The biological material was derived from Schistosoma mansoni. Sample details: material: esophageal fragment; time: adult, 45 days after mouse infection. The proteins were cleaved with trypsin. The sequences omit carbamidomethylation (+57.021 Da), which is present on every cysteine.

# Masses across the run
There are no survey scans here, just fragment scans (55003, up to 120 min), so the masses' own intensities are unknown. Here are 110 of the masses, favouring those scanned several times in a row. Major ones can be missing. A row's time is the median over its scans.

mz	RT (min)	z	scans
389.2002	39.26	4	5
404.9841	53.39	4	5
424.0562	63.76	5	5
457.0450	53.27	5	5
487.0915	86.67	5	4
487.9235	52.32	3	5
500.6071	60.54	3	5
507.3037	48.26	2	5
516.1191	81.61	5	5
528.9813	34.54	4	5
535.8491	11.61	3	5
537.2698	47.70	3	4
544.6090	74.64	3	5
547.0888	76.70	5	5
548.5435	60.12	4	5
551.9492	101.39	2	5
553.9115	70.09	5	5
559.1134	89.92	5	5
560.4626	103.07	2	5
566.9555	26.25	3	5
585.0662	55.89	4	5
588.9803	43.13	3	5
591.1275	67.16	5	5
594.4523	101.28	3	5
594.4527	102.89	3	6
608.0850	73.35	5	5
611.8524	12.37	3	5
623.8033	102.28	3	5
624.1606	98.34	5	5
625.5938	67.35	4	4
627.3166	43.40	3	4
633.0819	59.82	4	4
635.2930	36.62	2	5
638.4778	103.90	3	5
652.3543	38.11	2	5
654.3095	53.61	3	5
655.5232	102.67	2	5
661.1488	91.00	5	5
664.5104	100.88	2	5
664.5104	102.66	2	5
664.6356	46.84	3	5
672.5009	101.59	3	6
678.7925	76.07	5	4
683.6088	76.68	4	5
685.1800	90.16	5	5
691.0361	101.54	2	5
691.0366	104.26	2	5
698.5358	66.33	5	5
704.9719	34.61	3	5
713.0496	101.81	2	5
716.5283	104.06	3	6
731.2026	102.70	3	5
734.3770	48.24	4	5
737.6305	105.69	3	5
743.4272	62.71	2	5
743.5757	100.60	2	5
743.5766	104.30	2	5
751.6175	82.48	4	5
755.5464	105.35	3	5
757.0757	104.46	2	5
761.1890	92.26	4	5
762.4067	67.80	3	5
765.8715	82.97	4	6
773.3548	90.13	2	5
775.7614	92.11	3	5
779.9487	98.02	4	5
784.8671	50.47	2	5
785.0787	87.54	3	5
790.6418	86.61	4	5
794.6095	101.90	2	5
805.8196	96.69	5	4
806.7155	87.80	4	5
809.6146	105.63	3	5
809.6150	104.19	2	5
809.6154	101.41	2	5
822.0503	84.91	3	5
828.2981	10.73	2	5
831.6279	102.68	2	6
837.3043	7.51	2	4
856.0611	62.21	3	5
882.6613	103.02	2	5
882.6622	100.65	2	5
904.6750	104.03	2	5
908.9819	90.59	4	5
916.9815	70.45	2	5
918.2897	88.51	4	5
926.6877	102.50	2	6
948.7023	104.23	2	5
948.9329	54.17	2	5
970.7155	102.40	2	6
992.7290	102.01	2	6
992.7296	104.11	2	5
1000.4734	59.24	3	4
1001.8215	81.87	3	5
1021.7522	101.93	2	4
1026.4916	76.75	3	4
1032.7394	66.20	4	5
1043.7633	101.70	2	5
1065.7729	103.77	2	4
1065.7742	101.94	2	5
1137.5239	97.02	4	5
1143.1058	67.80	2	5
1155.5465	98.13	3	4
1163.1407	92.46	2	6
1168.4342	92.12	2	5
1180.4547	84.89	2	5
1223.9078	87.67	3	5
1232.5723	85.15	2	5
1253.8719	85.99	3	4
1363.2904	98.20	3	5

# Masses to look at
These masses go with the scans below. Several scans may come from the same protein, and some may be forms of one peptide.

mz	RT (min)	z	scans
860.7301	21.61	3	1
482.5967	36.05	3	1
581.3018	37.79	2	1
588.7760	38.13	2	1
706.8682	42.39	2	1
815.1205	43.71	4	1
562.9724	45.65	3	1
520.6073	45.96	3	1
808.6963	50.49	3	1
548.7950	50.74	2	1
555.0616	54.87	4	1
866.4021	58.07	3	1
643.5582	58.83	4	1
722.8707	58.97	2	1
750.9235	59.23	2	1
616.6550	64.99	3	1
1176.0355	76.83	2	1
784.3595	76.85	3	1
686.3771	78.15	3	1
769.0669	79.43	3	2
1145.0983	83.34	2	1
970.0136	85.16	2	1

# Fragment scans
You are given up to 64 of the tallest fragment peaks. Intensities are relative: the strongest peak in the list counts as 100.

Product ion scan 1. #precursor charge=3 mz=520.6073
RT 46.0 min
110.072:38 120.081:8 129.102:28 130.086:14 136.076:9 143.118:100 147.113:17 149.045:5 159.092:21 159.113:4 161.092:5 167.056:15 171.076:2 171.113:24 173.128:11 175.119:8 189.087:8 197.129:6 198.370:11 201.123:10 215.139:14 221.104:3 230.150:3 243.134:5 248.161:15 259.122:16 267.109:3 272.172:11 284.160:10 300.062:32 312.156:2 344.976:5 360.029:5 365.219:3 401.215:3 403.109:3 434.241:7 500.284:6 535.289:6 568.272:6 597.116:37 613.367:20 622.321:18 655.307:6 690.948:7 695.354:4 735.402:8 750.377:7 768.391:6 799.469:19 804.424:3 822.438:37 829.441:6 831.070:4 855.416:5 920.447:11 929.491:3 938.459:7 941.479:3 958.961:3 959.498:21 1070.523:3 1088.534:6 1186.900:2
Proposed peptide: AVTSLEHSISTWTK [0.99]
What each peak is:
  110.072 imm. H
  129.102 y_1-H2O
  130.086 y_1-NH3
  143.118 a_2
  147.113 y_1
  159.092 imm. W
  161.092 internal TS-CO
  171.076 internal TS-H2O
  171.113 b_2
  173.128 internal VT-CO
  189.087 internal TS
  201.123 internal VT
  230.150 y_2-H2O
  248.161 y_2
  267.109 internal EH
  434.241 y_3
  535.289 y_4
  622.321 y_5
  695.354 y_12++
  735.402 y_6
  804.424 y_7-H2O
  822.438 y_7
  941.479 y_8-H2O
  959.498 y_8
  1070.523 y_9-H2O
  1088.534 y_9
Likely also present: ELSVLVEPR/2 at m/z 521.30, with y_1 175.119, b_2 243.134, y_2 272.172, y_3 401.215, y_4 500.284, y_5 613.367, y_7 799.469

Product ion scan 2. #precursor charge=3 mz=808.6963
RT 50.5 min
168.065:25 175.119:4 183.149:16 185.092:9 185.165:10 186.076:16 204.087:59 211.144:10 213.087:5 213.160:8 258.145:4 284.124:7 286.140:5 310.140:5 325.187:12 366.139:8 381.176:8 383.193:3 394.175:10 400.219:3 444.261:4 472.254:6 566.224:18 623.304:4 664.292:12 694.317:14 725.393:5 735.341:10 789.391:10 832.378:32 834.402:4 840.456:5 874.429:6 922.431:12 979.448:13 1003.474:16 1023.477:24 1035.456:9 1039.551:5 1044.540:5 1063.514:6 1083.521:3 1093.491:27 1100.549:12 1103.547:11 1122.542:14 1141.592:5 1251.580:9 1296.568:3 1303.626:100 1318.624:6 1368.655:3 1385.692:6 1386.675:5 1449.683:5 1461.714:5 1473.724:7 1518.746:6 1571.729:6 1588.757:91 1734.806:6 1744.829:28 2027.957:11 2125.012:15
Proposed peptide: no peptide assigned
Part of the spectrum fits: VLSPPDAPEGPLEVTDIKGDSCK/3 at m/z 808.74, with b_2 213.160, y_3 394.175, y_5 566.224, y_6 694.317, y_8 922.431, y_9 1023.477, y_10 1122.542, y_14 1518.746, y_19 2027.957, y_20 2125.012

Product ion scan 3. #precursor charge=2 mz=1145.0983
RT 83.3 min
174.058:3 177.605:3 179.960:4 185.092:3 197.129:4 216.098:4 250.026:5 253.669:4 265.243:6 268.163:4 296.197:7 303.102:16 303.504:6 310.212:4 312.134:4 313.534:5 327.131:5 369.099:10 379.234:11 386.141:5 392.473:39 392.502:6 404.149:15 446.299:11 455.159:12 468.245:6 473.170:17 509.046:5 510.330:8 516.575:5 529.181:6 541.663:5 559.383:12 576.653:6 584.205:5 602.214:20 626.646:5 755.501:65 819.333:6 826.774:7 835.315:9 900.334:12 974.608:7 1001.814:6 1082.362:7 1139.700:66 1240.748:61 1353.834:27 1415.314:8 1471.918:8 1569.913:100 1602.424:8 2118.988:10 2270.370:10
Proposed peptide: [Acetyl]-METSENTTITPSSIPVLSLVK [0.99]
What each peak is:
  174.058 b_1
  185.092 internal PS
  197.129 internal PV
  216.098 internal NT
  303.102 b_2
  310.212 internal IPV
  386.141 b_3-H2O
  404.149 b_3
  446.299 y_4
  473.170 b_4-H2O
  510.330 internal PVLSL
  559.383 y_5
  602.214 b_5-H2O
  755.501 y_7
  835.315 b_7
  1139.700 y_11
  1240.748 y_12
  1353.834 y_13

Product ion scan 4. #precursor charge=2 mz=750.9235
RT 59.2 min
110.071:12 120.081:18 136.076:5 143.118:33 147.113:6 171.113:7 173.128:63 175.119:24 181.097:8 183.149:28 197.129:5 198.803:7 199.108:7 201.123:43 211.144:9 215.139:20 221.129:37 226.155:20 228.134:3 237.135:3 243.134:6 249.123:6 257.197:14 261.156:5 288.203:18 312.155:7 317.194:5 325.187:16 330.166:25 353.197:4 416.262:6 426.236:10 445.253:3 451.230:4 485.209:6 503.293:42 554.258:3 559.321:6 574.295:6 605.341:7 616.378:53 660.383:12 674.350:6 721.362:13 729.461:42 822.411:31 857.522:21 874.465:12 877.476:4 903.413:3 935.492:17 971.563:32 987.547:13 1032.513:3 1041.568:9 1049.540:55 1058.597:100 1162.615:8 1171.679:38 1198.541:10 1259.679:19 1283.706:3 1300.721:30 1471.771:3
Proposed peptide: SIELSNQIISQLR [0.99]
What each peak is:
  173.128 a_2
  175.119 y_1
  201.123 b_2
  288.203 y_2
  312.155 b_3-H2O
  330.166 b_3
  416.262 y_3
  503.293 y_4
  616.378 y_5
  729.461 y_6
  857.522 y_7
  971.563 y_8
  1041.568 y_9-NH3
  1058.597 y_9
  1171.679 y_10
  1283.706 y_11-NH3
  1300.721 y_11
Likely also present: EIPINLTFEQAAR/2 at m/z 751.41, with b_2 243.134, y_3 317.194, y_4 445.253, y_5 574.295, y_6 721.362, y_7 822.411, y_8 935.492, y_9 1049.540, y_10 1162.615, y_11 1259.679

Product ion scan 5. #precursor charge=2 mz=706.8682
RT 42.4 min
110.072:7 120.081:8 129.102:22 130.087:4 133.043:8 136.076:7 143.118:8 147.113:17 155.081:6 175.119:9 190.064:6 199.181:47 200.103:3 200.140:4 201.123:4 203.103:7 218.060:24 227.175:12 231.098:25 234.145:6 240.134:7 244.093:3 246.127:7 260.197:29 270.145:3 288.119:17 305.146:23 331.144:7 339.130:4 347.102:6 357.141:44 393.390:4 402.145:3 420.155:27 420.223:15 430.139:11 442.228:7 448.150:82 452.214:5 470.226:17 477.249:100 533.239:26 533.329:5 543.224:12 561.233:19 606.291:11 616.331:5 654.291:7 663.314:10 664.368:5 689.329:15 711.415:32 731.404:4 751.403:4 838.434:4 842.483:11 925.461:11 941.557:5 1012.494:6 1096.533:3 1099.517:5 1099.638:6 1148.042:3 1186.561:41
Proposed peptide: LLSSSSSSMLSVSK [0.99]
What each peak is:
  129.102 y_1-H2O
  130.087 y_1-NH3
  147.113 y_1
  199.181 a_2
  227.175 b_2
  234.145 y_2
  533.329 y_5
  664.368 y_6
  751.403 y_7
  838.434 y_8
  925.461 y_9
  1012.494 y_10
  1099.517 y_11
  1186.561 y_12

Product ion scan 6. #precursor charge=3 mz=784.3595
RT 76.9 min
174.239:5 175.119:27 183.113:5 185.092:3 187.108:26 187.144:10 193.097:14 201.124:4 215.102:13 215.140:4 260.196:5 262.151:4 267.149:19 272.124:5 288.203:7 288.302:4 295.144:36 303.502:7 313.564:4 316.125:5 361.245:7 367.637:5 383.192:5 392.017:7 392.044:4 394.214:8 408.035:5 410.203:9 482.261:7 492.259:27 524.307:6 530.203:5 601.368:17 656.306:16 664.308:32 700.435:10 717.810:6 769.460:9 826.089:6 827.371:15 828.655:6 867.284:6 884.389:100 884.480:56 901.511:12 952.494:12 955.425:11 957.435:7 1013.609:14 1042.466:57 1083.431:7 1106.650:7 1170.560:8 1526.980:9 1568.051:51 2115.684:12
Proposed peptide: FFVLDECDGLLSAGYGDMVSR [0.99]
What each peak is:
  175.119 y_1
  183.113 internal LS-H2O
  187.108 internal VS
  201.124 internal LS
  262.151 y_2
  267.149 a_2
  295.144 b_2
  394.214 b_3
  492.259 y_4
  664.308 y_6
  827.371 y_7
  884.389 y_8
  955.425 y_9
  1042.466 y_10

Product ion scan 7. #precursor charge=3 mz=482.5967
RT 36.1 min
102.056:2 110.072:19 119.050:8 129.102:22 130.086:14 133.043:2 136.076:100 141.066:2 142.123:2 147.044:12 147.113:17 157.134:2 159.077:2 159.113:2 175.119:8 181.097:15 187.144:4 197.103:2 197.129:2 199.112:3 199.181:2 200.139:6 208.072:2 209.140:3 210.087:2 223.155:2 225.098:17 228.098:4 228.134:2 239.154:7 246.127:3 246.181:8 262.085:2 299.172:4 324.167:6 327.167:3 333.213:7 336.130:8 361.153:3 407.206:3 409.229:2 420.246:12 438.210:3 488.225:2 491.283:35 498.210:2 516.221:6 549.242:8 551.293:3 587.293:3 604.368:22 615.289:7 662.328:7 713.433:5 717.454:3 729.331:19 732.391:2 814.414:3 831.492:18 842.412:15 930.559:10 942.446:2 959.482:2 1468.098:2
Proposed peptide: YQSHVNILASSVK [0.99]
What each peak is:
  110.072 imm. H
  129.102 y_1-H2O
  130.086 y_1-NH3
  136.076 imm. Y
  141.066 internal AS-H2O
  147.113 y_1
  159.077 internal AS
  197.103 internal SH-CO
  200.139 internal NI-CO
  225.098 internal SH
  228.134 internal NI
  246.181 y_2
  324.167 internal SHV
  333.213 y_3
  361.153 b_3-H2O
  420.246 y_4
  438.210 internal SHVN
  488.225 a_4
  491.283 y_5
  498.210 b_4-H2O
  516.221 b_4
  587.293 a_5
  604.368 y_6
  615.289 b_5
  717.454 y_7
  729.331 b_6
  831.492 y_8
  842.412 b_7
  930.559 y_9

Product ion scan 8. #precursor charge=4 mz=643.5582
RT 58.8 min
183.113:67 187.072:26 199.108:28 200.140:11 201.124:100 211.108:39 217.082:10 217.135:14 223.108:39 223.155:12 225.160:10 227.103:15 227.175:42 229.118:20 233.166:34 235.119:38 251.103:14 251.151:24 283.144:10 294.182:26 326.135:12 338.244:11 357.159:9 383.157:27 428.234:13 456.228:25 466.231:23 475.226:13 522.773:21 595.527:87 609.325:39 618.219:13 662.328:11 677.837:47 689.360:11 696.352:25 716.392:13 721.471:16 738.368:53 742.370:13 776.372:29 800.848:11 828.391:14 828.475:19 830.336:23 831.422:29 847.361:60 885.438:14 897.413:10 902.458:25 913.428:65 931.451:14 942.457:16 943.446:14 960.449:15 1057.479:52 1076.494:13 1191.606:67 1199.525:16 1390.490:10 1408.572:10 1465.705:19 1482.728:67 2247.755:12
Proposed peptide: TKLDCDNLEQYFISMGGGPNRR [0.90]
What each peak is:
  428.234 y_3-NH3
  466.231 y_9++
  522.773 y_10++
  677.837 y_12++
  696.352 y_7-NH3
  830.336 b_7-NH3
  847.361 b_7
  931.451 y_9
  960.449 b_8
  1057.479 y_18++
  1191.606 y_11
  1199.525 b_10-H2O
  1465.705 y_13-NH3
  1482.728 y_13
Likely also present: EVDGFESDLFK/2 at m/z 643.30, with b_2 229.118, y_2 294.182, y_5 609.325, y_6 738.368, y_7 885.438, y_8 942.457

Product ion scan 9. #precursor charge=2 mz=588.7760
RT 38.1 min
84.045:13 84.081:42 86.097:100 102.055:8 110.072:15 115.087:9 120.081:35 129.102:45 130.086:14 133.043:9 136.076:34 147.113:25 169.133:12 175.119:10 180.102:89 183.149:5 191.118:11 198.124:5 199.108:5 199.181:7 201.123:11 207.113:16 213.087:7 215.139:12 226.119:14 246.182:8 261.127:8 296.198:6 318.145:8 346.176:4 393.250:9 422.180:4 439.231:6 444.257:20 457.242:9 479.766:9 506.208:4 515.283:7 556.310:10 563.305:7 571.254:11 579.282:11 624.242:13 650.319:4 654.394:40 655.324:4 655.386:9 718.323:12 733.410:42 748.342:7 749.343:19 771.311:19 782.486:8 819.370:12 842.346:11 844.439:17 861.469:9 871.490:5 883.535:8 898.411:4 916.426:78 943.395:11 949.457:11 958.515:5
Proposed peptide: IM[Oxidation]PTFCTYK [0.99]
What each peak is:
  84.081 imm. K-NH3
  86.097 imm. L/I
  120.081 imm. F
  129.102 y_1-H2O
  130.086 y_1-NH3
  133.043 imm. C(cam)
  136.076 imm. Y
  147.113 y_1
  261.127 b_2
  346.176 internal PTF
  506.208 internal PTFC
  571.254 y_4
  718.323 y_5
  819.370 y_6
  898.411 y_7-H2O
  916.426 y_7
Likely also present: DNKVVVPPDYGNTATKPIPATR/4 at m/z 589.07, with y_1 175.119, y_4 444.257, b_4 457.242, b_5 556.310, y_6 654.394, y_7 782.486, y_8 883.535

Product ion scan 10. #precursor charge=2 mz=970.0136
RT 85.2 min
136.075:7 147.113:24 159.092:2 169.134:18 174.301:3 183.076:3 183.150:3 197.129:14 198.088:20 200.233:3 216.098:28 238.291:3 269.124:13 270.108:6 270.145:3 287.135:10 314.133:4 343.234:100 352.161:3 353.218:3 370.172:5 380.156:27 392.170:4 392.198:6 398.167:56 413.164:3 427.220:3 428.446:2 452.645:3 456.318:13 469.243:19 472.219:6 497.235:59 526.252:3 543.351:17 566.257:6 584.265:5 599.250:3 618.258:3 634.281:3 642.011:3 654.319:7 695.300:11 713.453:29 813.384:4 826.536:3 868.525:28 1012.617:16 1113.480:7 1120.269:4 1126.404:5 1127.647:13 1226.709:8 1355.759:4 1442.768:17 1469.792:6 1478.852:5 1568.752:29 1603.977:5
Proposed peptide: [Gln->pyro-Glu]-QASQVSEVDWLGISIPVK [0.99]
What each peak is:
  147.113 y_1
  159.092 imm. W
  169.134 internal PV-CO
  183.076 b_2
  197.129 internal PV
  198.088 internal SQ-H2O
  216.098 internal SQ
  269.124 internal ASQ-H2O
  270.108 b_3
  287.135 internal ASQ
  343.234 y_3
  370.172 a_4
  380.156 b_4-H2O
  398.167 b_4
  456.318 y_4
  469.243 a_5
  472.219 internal DWLG
  497.235 b_5
  543.351 y_5
  566.257 b_6-H2O
  584.265 b_6
  695.300 b_7-H2O
  713.453 y_7
  826.536 y_8
  1012.617 y_9
  1113.480 b_10
  1127.647 y_10
  1226.709 y_11
  1355.759 y_12
  1442.768 y_13

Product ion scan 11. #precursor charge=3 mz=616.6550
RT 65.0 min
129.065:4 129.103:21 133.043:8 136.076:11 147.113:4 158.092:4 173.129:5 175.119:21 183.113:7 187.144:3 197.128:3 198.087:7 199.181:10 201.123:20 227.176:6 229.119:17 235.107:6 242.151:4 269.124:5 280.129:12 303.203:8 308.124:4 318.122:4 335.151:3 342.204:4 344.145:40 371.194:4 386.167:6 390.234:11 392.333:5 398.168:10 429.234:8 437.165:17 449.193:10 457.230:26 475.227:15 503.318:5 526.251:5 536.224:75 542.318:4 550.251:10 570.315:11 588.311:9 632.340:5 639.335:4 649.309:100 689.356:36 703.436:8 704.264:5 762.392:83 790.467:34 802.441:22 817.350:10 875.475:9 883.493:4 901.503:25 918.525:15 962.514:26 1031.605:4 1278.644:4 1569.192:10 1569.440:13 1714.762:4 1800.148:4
Proposed peptide: LDDLISTQSLLLSNCR [0.99]
What each peak is:
  133.043 imm. C(cam)
  158.092 y_1-NH3
  175.119 y_1
  199.181 internal LI-CO
  201.123 a_2
  227.176 internal LI
  229.119 b_2
  318.122 y_2-NH3
  335.151 y_2
  342.204 internal DLI
  344.145 b_3
  429.234 y_7-H2O++
  449.193 y_3
  457.230 b_4
  536.224 y_4
  542.318 a_5
  570.315 b_5
  639.335 b_6-H2O
  649.309 y_5
  762.392 y_6
  875.475 y_7
  962.514 y_8
  1278.644 y_11

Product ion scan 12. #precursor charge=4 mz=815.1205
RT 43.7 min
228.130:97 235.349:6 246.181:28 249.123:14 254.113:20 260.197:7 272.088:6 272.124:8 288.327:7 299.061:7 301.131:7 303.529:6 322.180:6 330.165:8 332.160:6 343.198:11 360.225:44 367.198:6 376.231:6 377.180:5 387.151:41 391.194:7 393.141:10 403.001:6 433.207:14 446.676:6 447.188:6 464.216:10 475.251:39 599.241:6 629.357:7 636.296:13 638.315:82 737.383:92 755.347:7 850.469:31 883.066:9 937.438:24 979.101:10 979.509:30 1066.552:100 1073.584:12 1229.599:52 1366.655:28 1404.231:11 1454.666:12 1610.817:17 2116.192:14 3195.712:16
Proposed peptide: INPSSDSCTTNTIDRNDHYSEIVYDNVK [0.90]
What each peak is:
  246.181 y_2
  254.113 internal PSS-H2O
  272.124 internal PSS
  301.131 internal HY
  330.165 internal TID
  343.198 y_3-NH3
  360.225 y_3
  387.151 internal PSSD
  393.141 internal YDN
  475.251 y_4
  638.315 y_5
  737.383 y_6
  850.469 y_7
  979.509 y_8
  1229.599 y_10
  1366.655 y_11

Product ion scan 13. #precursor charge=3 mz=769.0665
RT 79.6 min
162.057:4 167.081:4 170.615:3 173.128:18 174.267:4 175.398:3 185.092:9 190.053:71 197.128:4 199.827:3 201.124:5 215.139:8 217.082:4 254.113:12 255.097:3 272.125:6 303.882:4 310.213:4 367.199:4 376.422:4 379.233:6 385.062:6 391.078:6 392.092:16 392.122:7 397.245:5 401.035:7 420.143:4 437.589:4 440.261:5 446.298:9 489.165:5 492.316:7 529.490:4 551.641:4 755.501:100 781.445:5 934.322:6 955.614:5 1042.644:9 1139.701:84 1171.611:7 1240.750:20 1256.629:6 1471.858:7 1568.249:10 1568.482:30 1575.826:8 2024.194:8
Relative to scan 3, this peptide measures about 16.00 Da heavier. Recurring here: scan 3's y_4, y_7, y_11 and y_12. Shifted by that mass: scan 3's b_1 to 190.053, b_3 to 420.143.
Proposed peptide: [Acetyl]-M[Oxidation]ETSENTTITPSSIPVLSLVK [0.90]
What each peak is:
  162.057 a_1
  167.081 internal PS-H2O
  173.128 internal SI-CO
  185.092 internal PS
  190.053 b_1
  197.128 internal PV
  201.124 internal SI
  215.139 y_4-NH3++
  217.082 internal SE
  254.113 internal PSS-H2O
  255.097 b_2-CH4SO
  272.125 internal PSS
  310.213 internal IPV
  397.245 internal SIPV
  420.143 b_3
  446.298 y_4
  489.165 b_4-H2O
  755.501 y_7
  955.614 y_9
  1042.644 y_10
  1139.701 y_11
  1240.750 y_12

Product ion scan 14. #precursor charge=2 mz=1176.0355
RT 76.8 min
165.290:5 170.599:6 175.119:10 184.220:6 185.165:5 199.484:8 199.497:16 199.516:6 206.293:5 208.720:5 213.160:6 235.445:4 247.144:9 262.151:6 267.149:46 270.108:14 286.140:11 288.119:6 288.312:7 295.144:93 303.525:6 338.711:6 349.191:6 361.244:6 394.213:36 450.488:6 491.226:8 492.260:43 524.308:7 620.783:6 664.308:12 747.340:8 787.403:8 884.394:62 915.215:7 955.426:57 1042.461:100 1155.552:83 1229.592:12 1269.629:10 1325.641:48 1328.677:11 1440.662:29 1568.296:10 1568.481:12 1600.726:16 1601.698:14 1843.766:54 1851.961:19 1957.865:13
Same neutral mass as scan 6, in a different charge state and at about the same time. Recurring here: scan 6's b_3, y_1, y_2, y_4, y_6, y_8, y_9 and y_10.
Proposed peptide: FFVLDECDGLLSAGYGDMVSR [0.99]
What each peak is:
  175.119 y_1
  185.165 internal VL-CO
  213.160 internal VL
  247.144 internal FV
  262.151 y_2
  267.149 a_2
  286.140 internal DGL
  295.144 b_2
  394.213 b_3
  492.260 y_4
  664.308 y_6
  884.394 y_8
  955.426 y_9
  1042.461 y_10
  1155.552 y_11
  1325.641 y_13
  1957.865 y_18

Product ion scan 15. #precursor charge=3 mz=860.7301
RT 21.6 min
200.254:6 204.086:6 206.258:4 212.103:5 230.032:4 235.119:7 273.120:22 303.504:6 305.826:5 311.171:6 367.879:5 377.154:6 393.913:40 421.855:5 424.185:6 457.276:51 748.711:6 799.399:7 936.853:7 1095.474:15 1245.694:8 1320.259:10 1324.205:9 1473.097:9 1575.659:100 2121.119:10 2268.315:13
Proposed peptide: TGNVNTPHVSNSGSNSNNNNNPNVK [0.60]
What each peak is:
  273.120 b_3
  311.171 internal PNV
  457.276 y_4
  799.399 y_7

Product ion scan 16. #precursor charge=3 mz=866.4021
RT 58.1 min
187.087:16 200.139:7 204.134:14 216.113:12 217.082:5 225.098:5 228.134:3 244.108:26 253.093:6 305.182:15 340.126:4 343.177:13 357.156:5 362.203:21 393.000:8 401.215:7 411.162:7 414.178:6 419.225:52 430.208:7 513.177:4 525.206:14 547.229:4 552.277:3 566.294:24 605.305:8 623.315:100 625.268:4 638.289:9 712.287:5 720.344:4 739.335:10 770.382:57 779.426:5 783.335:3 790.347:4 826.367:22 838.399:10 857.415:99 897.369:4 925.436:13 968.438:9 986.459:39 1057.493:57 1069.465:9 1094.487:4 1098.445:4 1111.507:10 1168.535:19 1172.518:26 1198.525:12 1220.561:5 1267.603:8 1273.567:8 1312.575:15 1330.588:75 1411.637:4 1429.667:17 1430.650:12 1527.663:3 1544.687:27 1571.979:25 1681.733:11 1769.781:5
Proposed peptide: VGWSTLNASHDVGTDAESFGFGGTGK [0.99]
What each peak is:
  200.139 internal LN-CO
  204.134 y_2
  216.113 internal GW-CO
  217.082 internal TD
  225.098 internal SH
  228.134 internal LN
  244.108 internal GW
  253.093 internal HD
  305.182 y_3
  340.126 internal SHD
  343.177 b_3
  362.203 y_4
  401.215 y_5-H2O
  411.162 internal ASHD
  419.225 y_5
  430.208 b_4
  566.294 y_6
  605.305 y_7-H2O
  623.315 y_7
  770.382 y_8
  857.415 y_9
  968.438 y_10-H2O
  986.459 y_10
  1057.493 y_11
  1168.535 b_11
  1172.518 y_12
  1267.603 b_12
  1273.567 y_13
  1312.575 y_14-H2O
  1330.588 y_14
  1411.637 y_15-H2O
  1429.667 y_15
  1527.663 y_16-NH3
  1544.687 y_16
  1681.733 y_17

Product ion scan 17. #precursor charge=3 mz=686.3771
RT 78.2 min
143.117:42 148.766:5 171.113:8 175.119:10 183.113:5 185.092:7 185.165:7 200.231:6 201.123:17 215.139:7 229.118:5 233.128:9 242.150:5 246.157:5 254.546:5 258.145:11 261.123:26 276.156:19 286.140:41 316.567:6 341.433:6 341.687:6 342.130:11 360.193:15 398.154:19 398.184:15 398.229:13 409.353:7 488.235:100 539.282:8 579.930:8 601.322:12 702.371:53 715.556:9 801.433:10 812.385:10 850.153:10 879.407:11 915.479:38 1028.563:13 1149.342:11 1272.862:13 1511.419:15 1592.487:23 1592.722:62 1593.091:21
Proposed peptide: GIDITGLPYVINVTLPDEK [0.99]
What each peak is:
  143.117 a_2
  171.113 b_2
  183.113 internal VT-H2O
  201.123 internal VT
  215.139 internal IT
  229.118 internal ID
  233.128 internal PY-CO
  258.145 a_3
  261.123 internal PY
  276.156 y_2
  286.140 b_3
  342.130 internal PDE
  360.193 internal PYV
  488.235 y_4
  539.282 b_6-H2O
  601.322 y_5
  702.371 y_6
  801.433 y_7
  915.479 y_8
  1028.563 y_9

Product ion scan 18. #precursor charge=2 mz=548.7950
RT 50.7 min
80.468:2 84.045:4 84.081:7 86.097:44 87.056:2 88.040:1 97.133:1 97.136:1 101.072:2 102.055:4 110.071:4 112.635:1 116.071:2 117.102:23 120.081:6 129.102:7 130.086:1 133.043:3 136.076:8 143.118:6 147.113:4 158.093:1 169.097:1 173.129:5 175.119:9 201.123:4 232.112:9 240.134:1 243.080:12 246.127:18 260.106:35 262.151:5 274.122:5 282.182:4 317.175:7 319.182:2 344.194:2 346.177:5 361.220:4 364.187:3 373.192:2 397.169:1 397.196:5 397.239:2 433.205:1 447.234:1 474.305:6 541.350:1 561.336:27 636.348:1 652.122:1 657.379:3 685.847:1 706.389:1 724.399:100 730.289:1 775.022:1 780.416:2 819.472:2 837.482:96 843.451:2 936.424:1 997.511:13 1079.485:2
Proposed peptide: VCIYSLVSR [0.99]
What each peak is:
  86.097 imm. L/I
  133.043 imm. C(cam)
  136.076 imm. Y
  158.093 y_1-NH3
  173.129 internal SL-CO
  175.119 y_1
  201.123 internal SL
  232.112 a_2
  246.127 internal CI-CO
  260.106 b_2
  262.151 y_2
  274.122 internal CI
  344.194 y_3-NH3
  346.177 internal IYS-H2O
  361.220 y_3
  364.187 internal IYS
  373.192 b_3
  474.305 y_4
  561.336 y_5
  706.389 y_6-H2O
  724.399 y_6
  819.472 y_7-H2O
  837.482 y_7
  997.511 y_8

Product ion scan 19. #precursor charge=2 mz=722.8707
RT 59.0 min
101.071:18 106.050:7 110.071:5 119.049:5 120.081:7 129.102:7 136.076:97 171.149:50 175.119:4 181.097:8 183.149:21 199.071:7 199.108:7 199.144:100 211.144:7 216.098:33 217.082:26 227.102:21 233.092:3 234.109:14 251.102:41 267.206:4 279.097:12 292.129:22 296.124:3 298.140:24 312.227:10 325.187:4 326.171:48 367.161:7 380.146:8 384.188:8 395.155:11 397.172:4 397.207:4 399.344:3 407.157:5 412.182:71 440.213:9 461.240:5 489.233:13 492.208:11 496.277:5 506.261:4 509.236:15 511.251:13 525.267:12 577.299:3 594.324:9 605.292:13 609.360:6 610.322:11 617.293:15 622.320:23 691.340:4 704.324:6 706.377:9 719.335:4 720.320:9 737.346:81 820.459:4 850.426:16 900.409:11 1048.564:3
Proposed peptide: no confident match

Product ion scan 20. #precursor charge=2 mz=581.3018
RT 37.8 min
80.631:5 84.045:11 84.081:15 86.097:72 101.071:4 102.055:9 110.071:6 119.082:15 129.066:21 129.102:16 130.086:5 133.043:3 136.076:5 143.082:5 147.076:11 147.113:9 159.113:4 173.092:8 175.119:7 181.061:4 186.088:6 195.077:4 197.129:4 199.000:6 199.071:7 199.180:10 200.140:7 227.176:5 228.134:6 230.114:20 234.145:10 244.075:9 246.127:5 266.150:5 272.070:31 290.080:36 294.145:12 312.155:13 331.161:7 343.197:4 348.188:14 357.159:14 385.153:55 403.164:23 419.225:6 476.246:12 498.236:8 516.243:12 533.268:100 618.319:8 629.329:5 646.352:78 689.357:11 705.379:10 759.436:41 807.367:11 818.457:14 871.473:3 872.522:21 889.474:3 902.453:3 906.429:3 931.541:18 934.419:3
Proposed peptide: ECLLIGGANSK [0.99]
What each peak is:
  84.045 imm. E-H2O
  84.081 imm. K-NH3
  86.097 imm. L/I
  101.071 internal GA-CO
  102.055 a_1
  129.066 internal GA
  129.102 y_1-H2O
  130.086 y_1-NH3
  133.043 imm. C(cam)
  147.113 y_1
  186.088 internal AN
  199.180 internal LL-CO
  227.176 internal LL
  228.134 internal IGG
  230.114 y_5-NH3++
  234.145 y_2
  272.070 b_2-H2O
  290.080 b_2
  331.161 y_3-NH3
  348.188 y_3
  385.153 b_3-H2O
  403.164 b_3
  419.225 y_4
  476.246 y_5
  498.236 b_4-H2O
  516.243 b_4
  533.268 y_6
  629.329 b_5
  646.352 y_7
  759.436 y_8
  872.522 y_9

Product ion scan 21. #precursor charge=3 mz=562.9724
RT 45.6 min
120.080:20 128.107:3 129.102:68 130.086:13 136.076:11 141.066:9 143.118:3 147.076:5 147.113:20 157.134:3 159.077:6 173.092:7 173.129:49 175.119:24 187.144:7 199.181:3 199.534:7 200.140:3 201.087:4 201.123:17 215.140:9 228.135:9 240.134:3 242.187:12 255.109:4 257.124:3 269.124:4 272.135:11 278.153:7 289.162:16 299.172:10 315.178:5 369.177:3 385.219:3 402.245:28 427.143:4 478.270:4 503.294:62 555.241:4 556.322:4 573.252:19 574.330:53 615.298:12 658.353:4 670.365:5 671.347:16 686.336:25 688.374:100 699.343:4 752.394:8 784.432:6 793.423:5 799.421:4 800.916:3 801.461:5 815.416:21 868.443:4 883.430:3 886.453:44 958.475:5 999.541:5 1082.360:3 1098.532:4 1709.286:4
Proposed peptide: SILKEEDALNATINR [0.99]
What each peak is:
  173.092 internal AT
  173.129 a_2
  175.119 y_1
  187.144 internal TI-CO
  200.140 internal LN-CO
  201.123 b_2
  215.140 internal TI
  228.135 internal LN
  242.187 internal LK
  272.135 y_2-NH3
  289.162 y_2
  299.172 internal ALN
  385.219 y_3-NH3
  402.245 y_3
  503.294 y_4
  556.322 y_5-H2O
  574.330 y_5
  670.365 y_6-H2O
  671.347 y_6-NH3
  688.374 y_6
  784.432 y_7-NH3
  801.461 y_7
  815.416 b_7
  868.443 b_8-H2O
  886.453 b_8
  999.541 b_9

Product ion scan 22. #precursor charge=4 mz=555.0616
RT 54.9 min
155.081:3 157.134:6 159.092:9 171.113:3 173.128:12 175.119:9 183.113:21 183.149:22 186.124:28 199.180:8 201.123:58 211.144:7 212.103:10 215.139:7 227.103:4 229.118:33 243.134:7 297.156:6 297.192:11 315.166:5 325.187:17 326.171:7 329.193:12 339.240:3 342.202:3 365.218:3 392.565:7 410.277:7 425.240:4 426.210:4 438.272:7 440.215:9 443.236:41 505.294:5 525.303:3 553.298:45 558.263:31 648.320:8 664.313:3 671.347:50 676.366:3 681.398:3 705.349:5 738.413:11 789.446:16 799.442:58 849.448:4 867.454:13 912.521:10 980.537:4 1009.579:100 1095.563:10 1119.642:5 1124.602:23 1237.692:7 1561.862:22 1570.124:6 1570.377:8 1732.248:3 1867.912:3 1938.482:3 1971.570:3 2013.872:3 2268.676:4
Proposed peptide: LDIEGKPGGLLDPIKIDNPGR [0.99]
What each peak is:
  155.081 internal PG
  171.113 internal GL
  175.119 y_1
  183.149 internal PI-CO
  186.124 internal GK
  201.123 a_2
  211.144 internal PI
  212.103 internal NP
  215.139 internal IE-CO
  229.118 b_2
  243.134 internal IE
  297.156 internal EGK-H2O
  315.166 internal EGK
  325.187 internal PGGL
  326.171 internal LDP
  329.193 y_3
  339.240 internal PIK
  342.202 b_3
  426.210 y_4-NH3
  438.272 internal PGGLL
  440.215 internal IDNP
  443.236 y_4
  505.294 y_9++
  553.298 internal PGGLLD
  558.263 y_5
  671.347 y_6
  681.398 internal PIKIDN
  799.442 y_7
  849.448 b_9-H2O
  867.454 b_9
  912.521 y_8
  980.537 b_10
  1009.579 y_9
  1124.602 y_10
  1237.692 y_11
  1561.862 y_15

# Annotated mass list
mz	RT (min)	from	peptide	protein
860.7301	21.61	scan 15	TGNVNTPHVSNSGSNSNNNNNPNVK (uncertain)	Ge1_WD40 domain-containing protein (A0A3Q0KLN6), if the peptide is right
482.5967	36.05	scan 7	YQSHVNILASSVK	ATP-dependent RNA helicase (A0A3Q0KRM8)
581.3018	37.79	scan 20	ECLLIGGANSK	ATP-dependent RNA helicase (A0A3Q0KRM8)
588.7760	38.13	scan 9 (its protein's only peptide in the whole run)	IM[Oxidation]PTFCTYK	ZP domain-containing protein (A0A5K4EZT2) (rests on one peptide)
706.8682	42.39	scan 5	LLSSSSSSMLSVSK	Ge1_WD40 domain-containing protein (A0A3Q0KLN6)
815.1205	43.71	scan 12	INPSSDSCTTNTIDRNDHYSEIVYDNVK	Ge1_WD40 domain-containing protein (A0A3Q0KLN6)
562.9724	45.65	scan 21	SILKEEDALNATINR	Ge1_WD40 domain-containing protein (A0A3Q0KLN6)
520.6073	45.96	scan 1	AVTSLEHSISTWTK	Signal recognition particle subunit SRP68 (G4VPU6)
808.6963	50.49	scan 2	unassigned	-
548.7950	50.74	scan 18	VCIYSLVSR	Ge1_WD40 domain-containing protein (A0A3Q0KLN6)
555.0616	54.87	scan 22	LDIEGKPGGLLDPIKIDNPGR	Cytochrome c oxidase polypeptide VIIc (A0A3Q0KU78)
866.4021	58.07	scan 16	VGWSTLNASHDVGTDAESFGFGGTGK	ATP-dependent RNA helicase (A0A3Q0KRM8)
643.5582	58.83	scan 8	TKLDCDNLEQYFISMGGGPNRR	ATP-dependent RNA helicase (A0A3Q0KRM8)
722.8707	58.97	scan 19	unassigned	-
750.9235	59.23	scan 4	SIELSNQIISQLR	Ge1_WD40 domain-containing protein (A0A3Q0KLN6)
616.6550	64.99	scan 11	LDDLISTQSLLLSNCR	ATP-dependent RNA helicase (A0A3Q0KRM8)
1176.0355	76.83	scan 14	FFVLDECDGLLSAGYGDMVSR	ATP-dependent RNA helicase (A0A3Q0KRM8)
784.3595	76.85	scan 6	FFVLDECDGLLSAGYGDMVSR	ATP-dependent RNA helicase (A0A3Q0KRM8)
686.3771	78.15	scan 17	GIDITGLPYVINVTLPDEK	ATP-dependent RNA helicase (A0A3Q0KRM8)
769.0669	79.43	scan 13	[Acetyl]-M[Oxidation]ETSENTTITPSSIPVLSLVK	Signal recognition particle subunit SRP68 (G4VPU6)
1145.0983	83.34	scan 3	[Acetyl]-METSENTTITPSSIPVLSLVK	Signal recognition particle subunit SRP68 (G4VPU6)
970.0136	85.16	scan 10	[Gln->pyro-Glu]-QASQVSEVDWLGISIPVK	Signal recognition particle subunit SRP68 (G4VPU6)

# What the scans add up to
- Scans 1, 3, 10 and 13: 3 peptides of Signal recognition particle subunit SRP68 (G4VPU6). These scans cover residues 1-21, 245-262 and 472-485 of its 637 residues.
- Scans 4, 5, 12, 18 and 21: 5 peptides of Ge1_WD40 domain-containing protein (A0A3Q0KLN6). These scans cover residues 295-303, 434-447, 912-926, 1045-1057 and 1272-1299 of its 1542 residues. Scan 15 may belong here too.
- Scans 6, 7, 8, 11, 14, 16, 17 and 20: 7 peptides of ATP-dependent RNA helicase (A0A3Q0KRM8). These scans cover residues 149-174, 322-332, 352-388, 519-540, 582-600 and 706-718 of its 742 residues.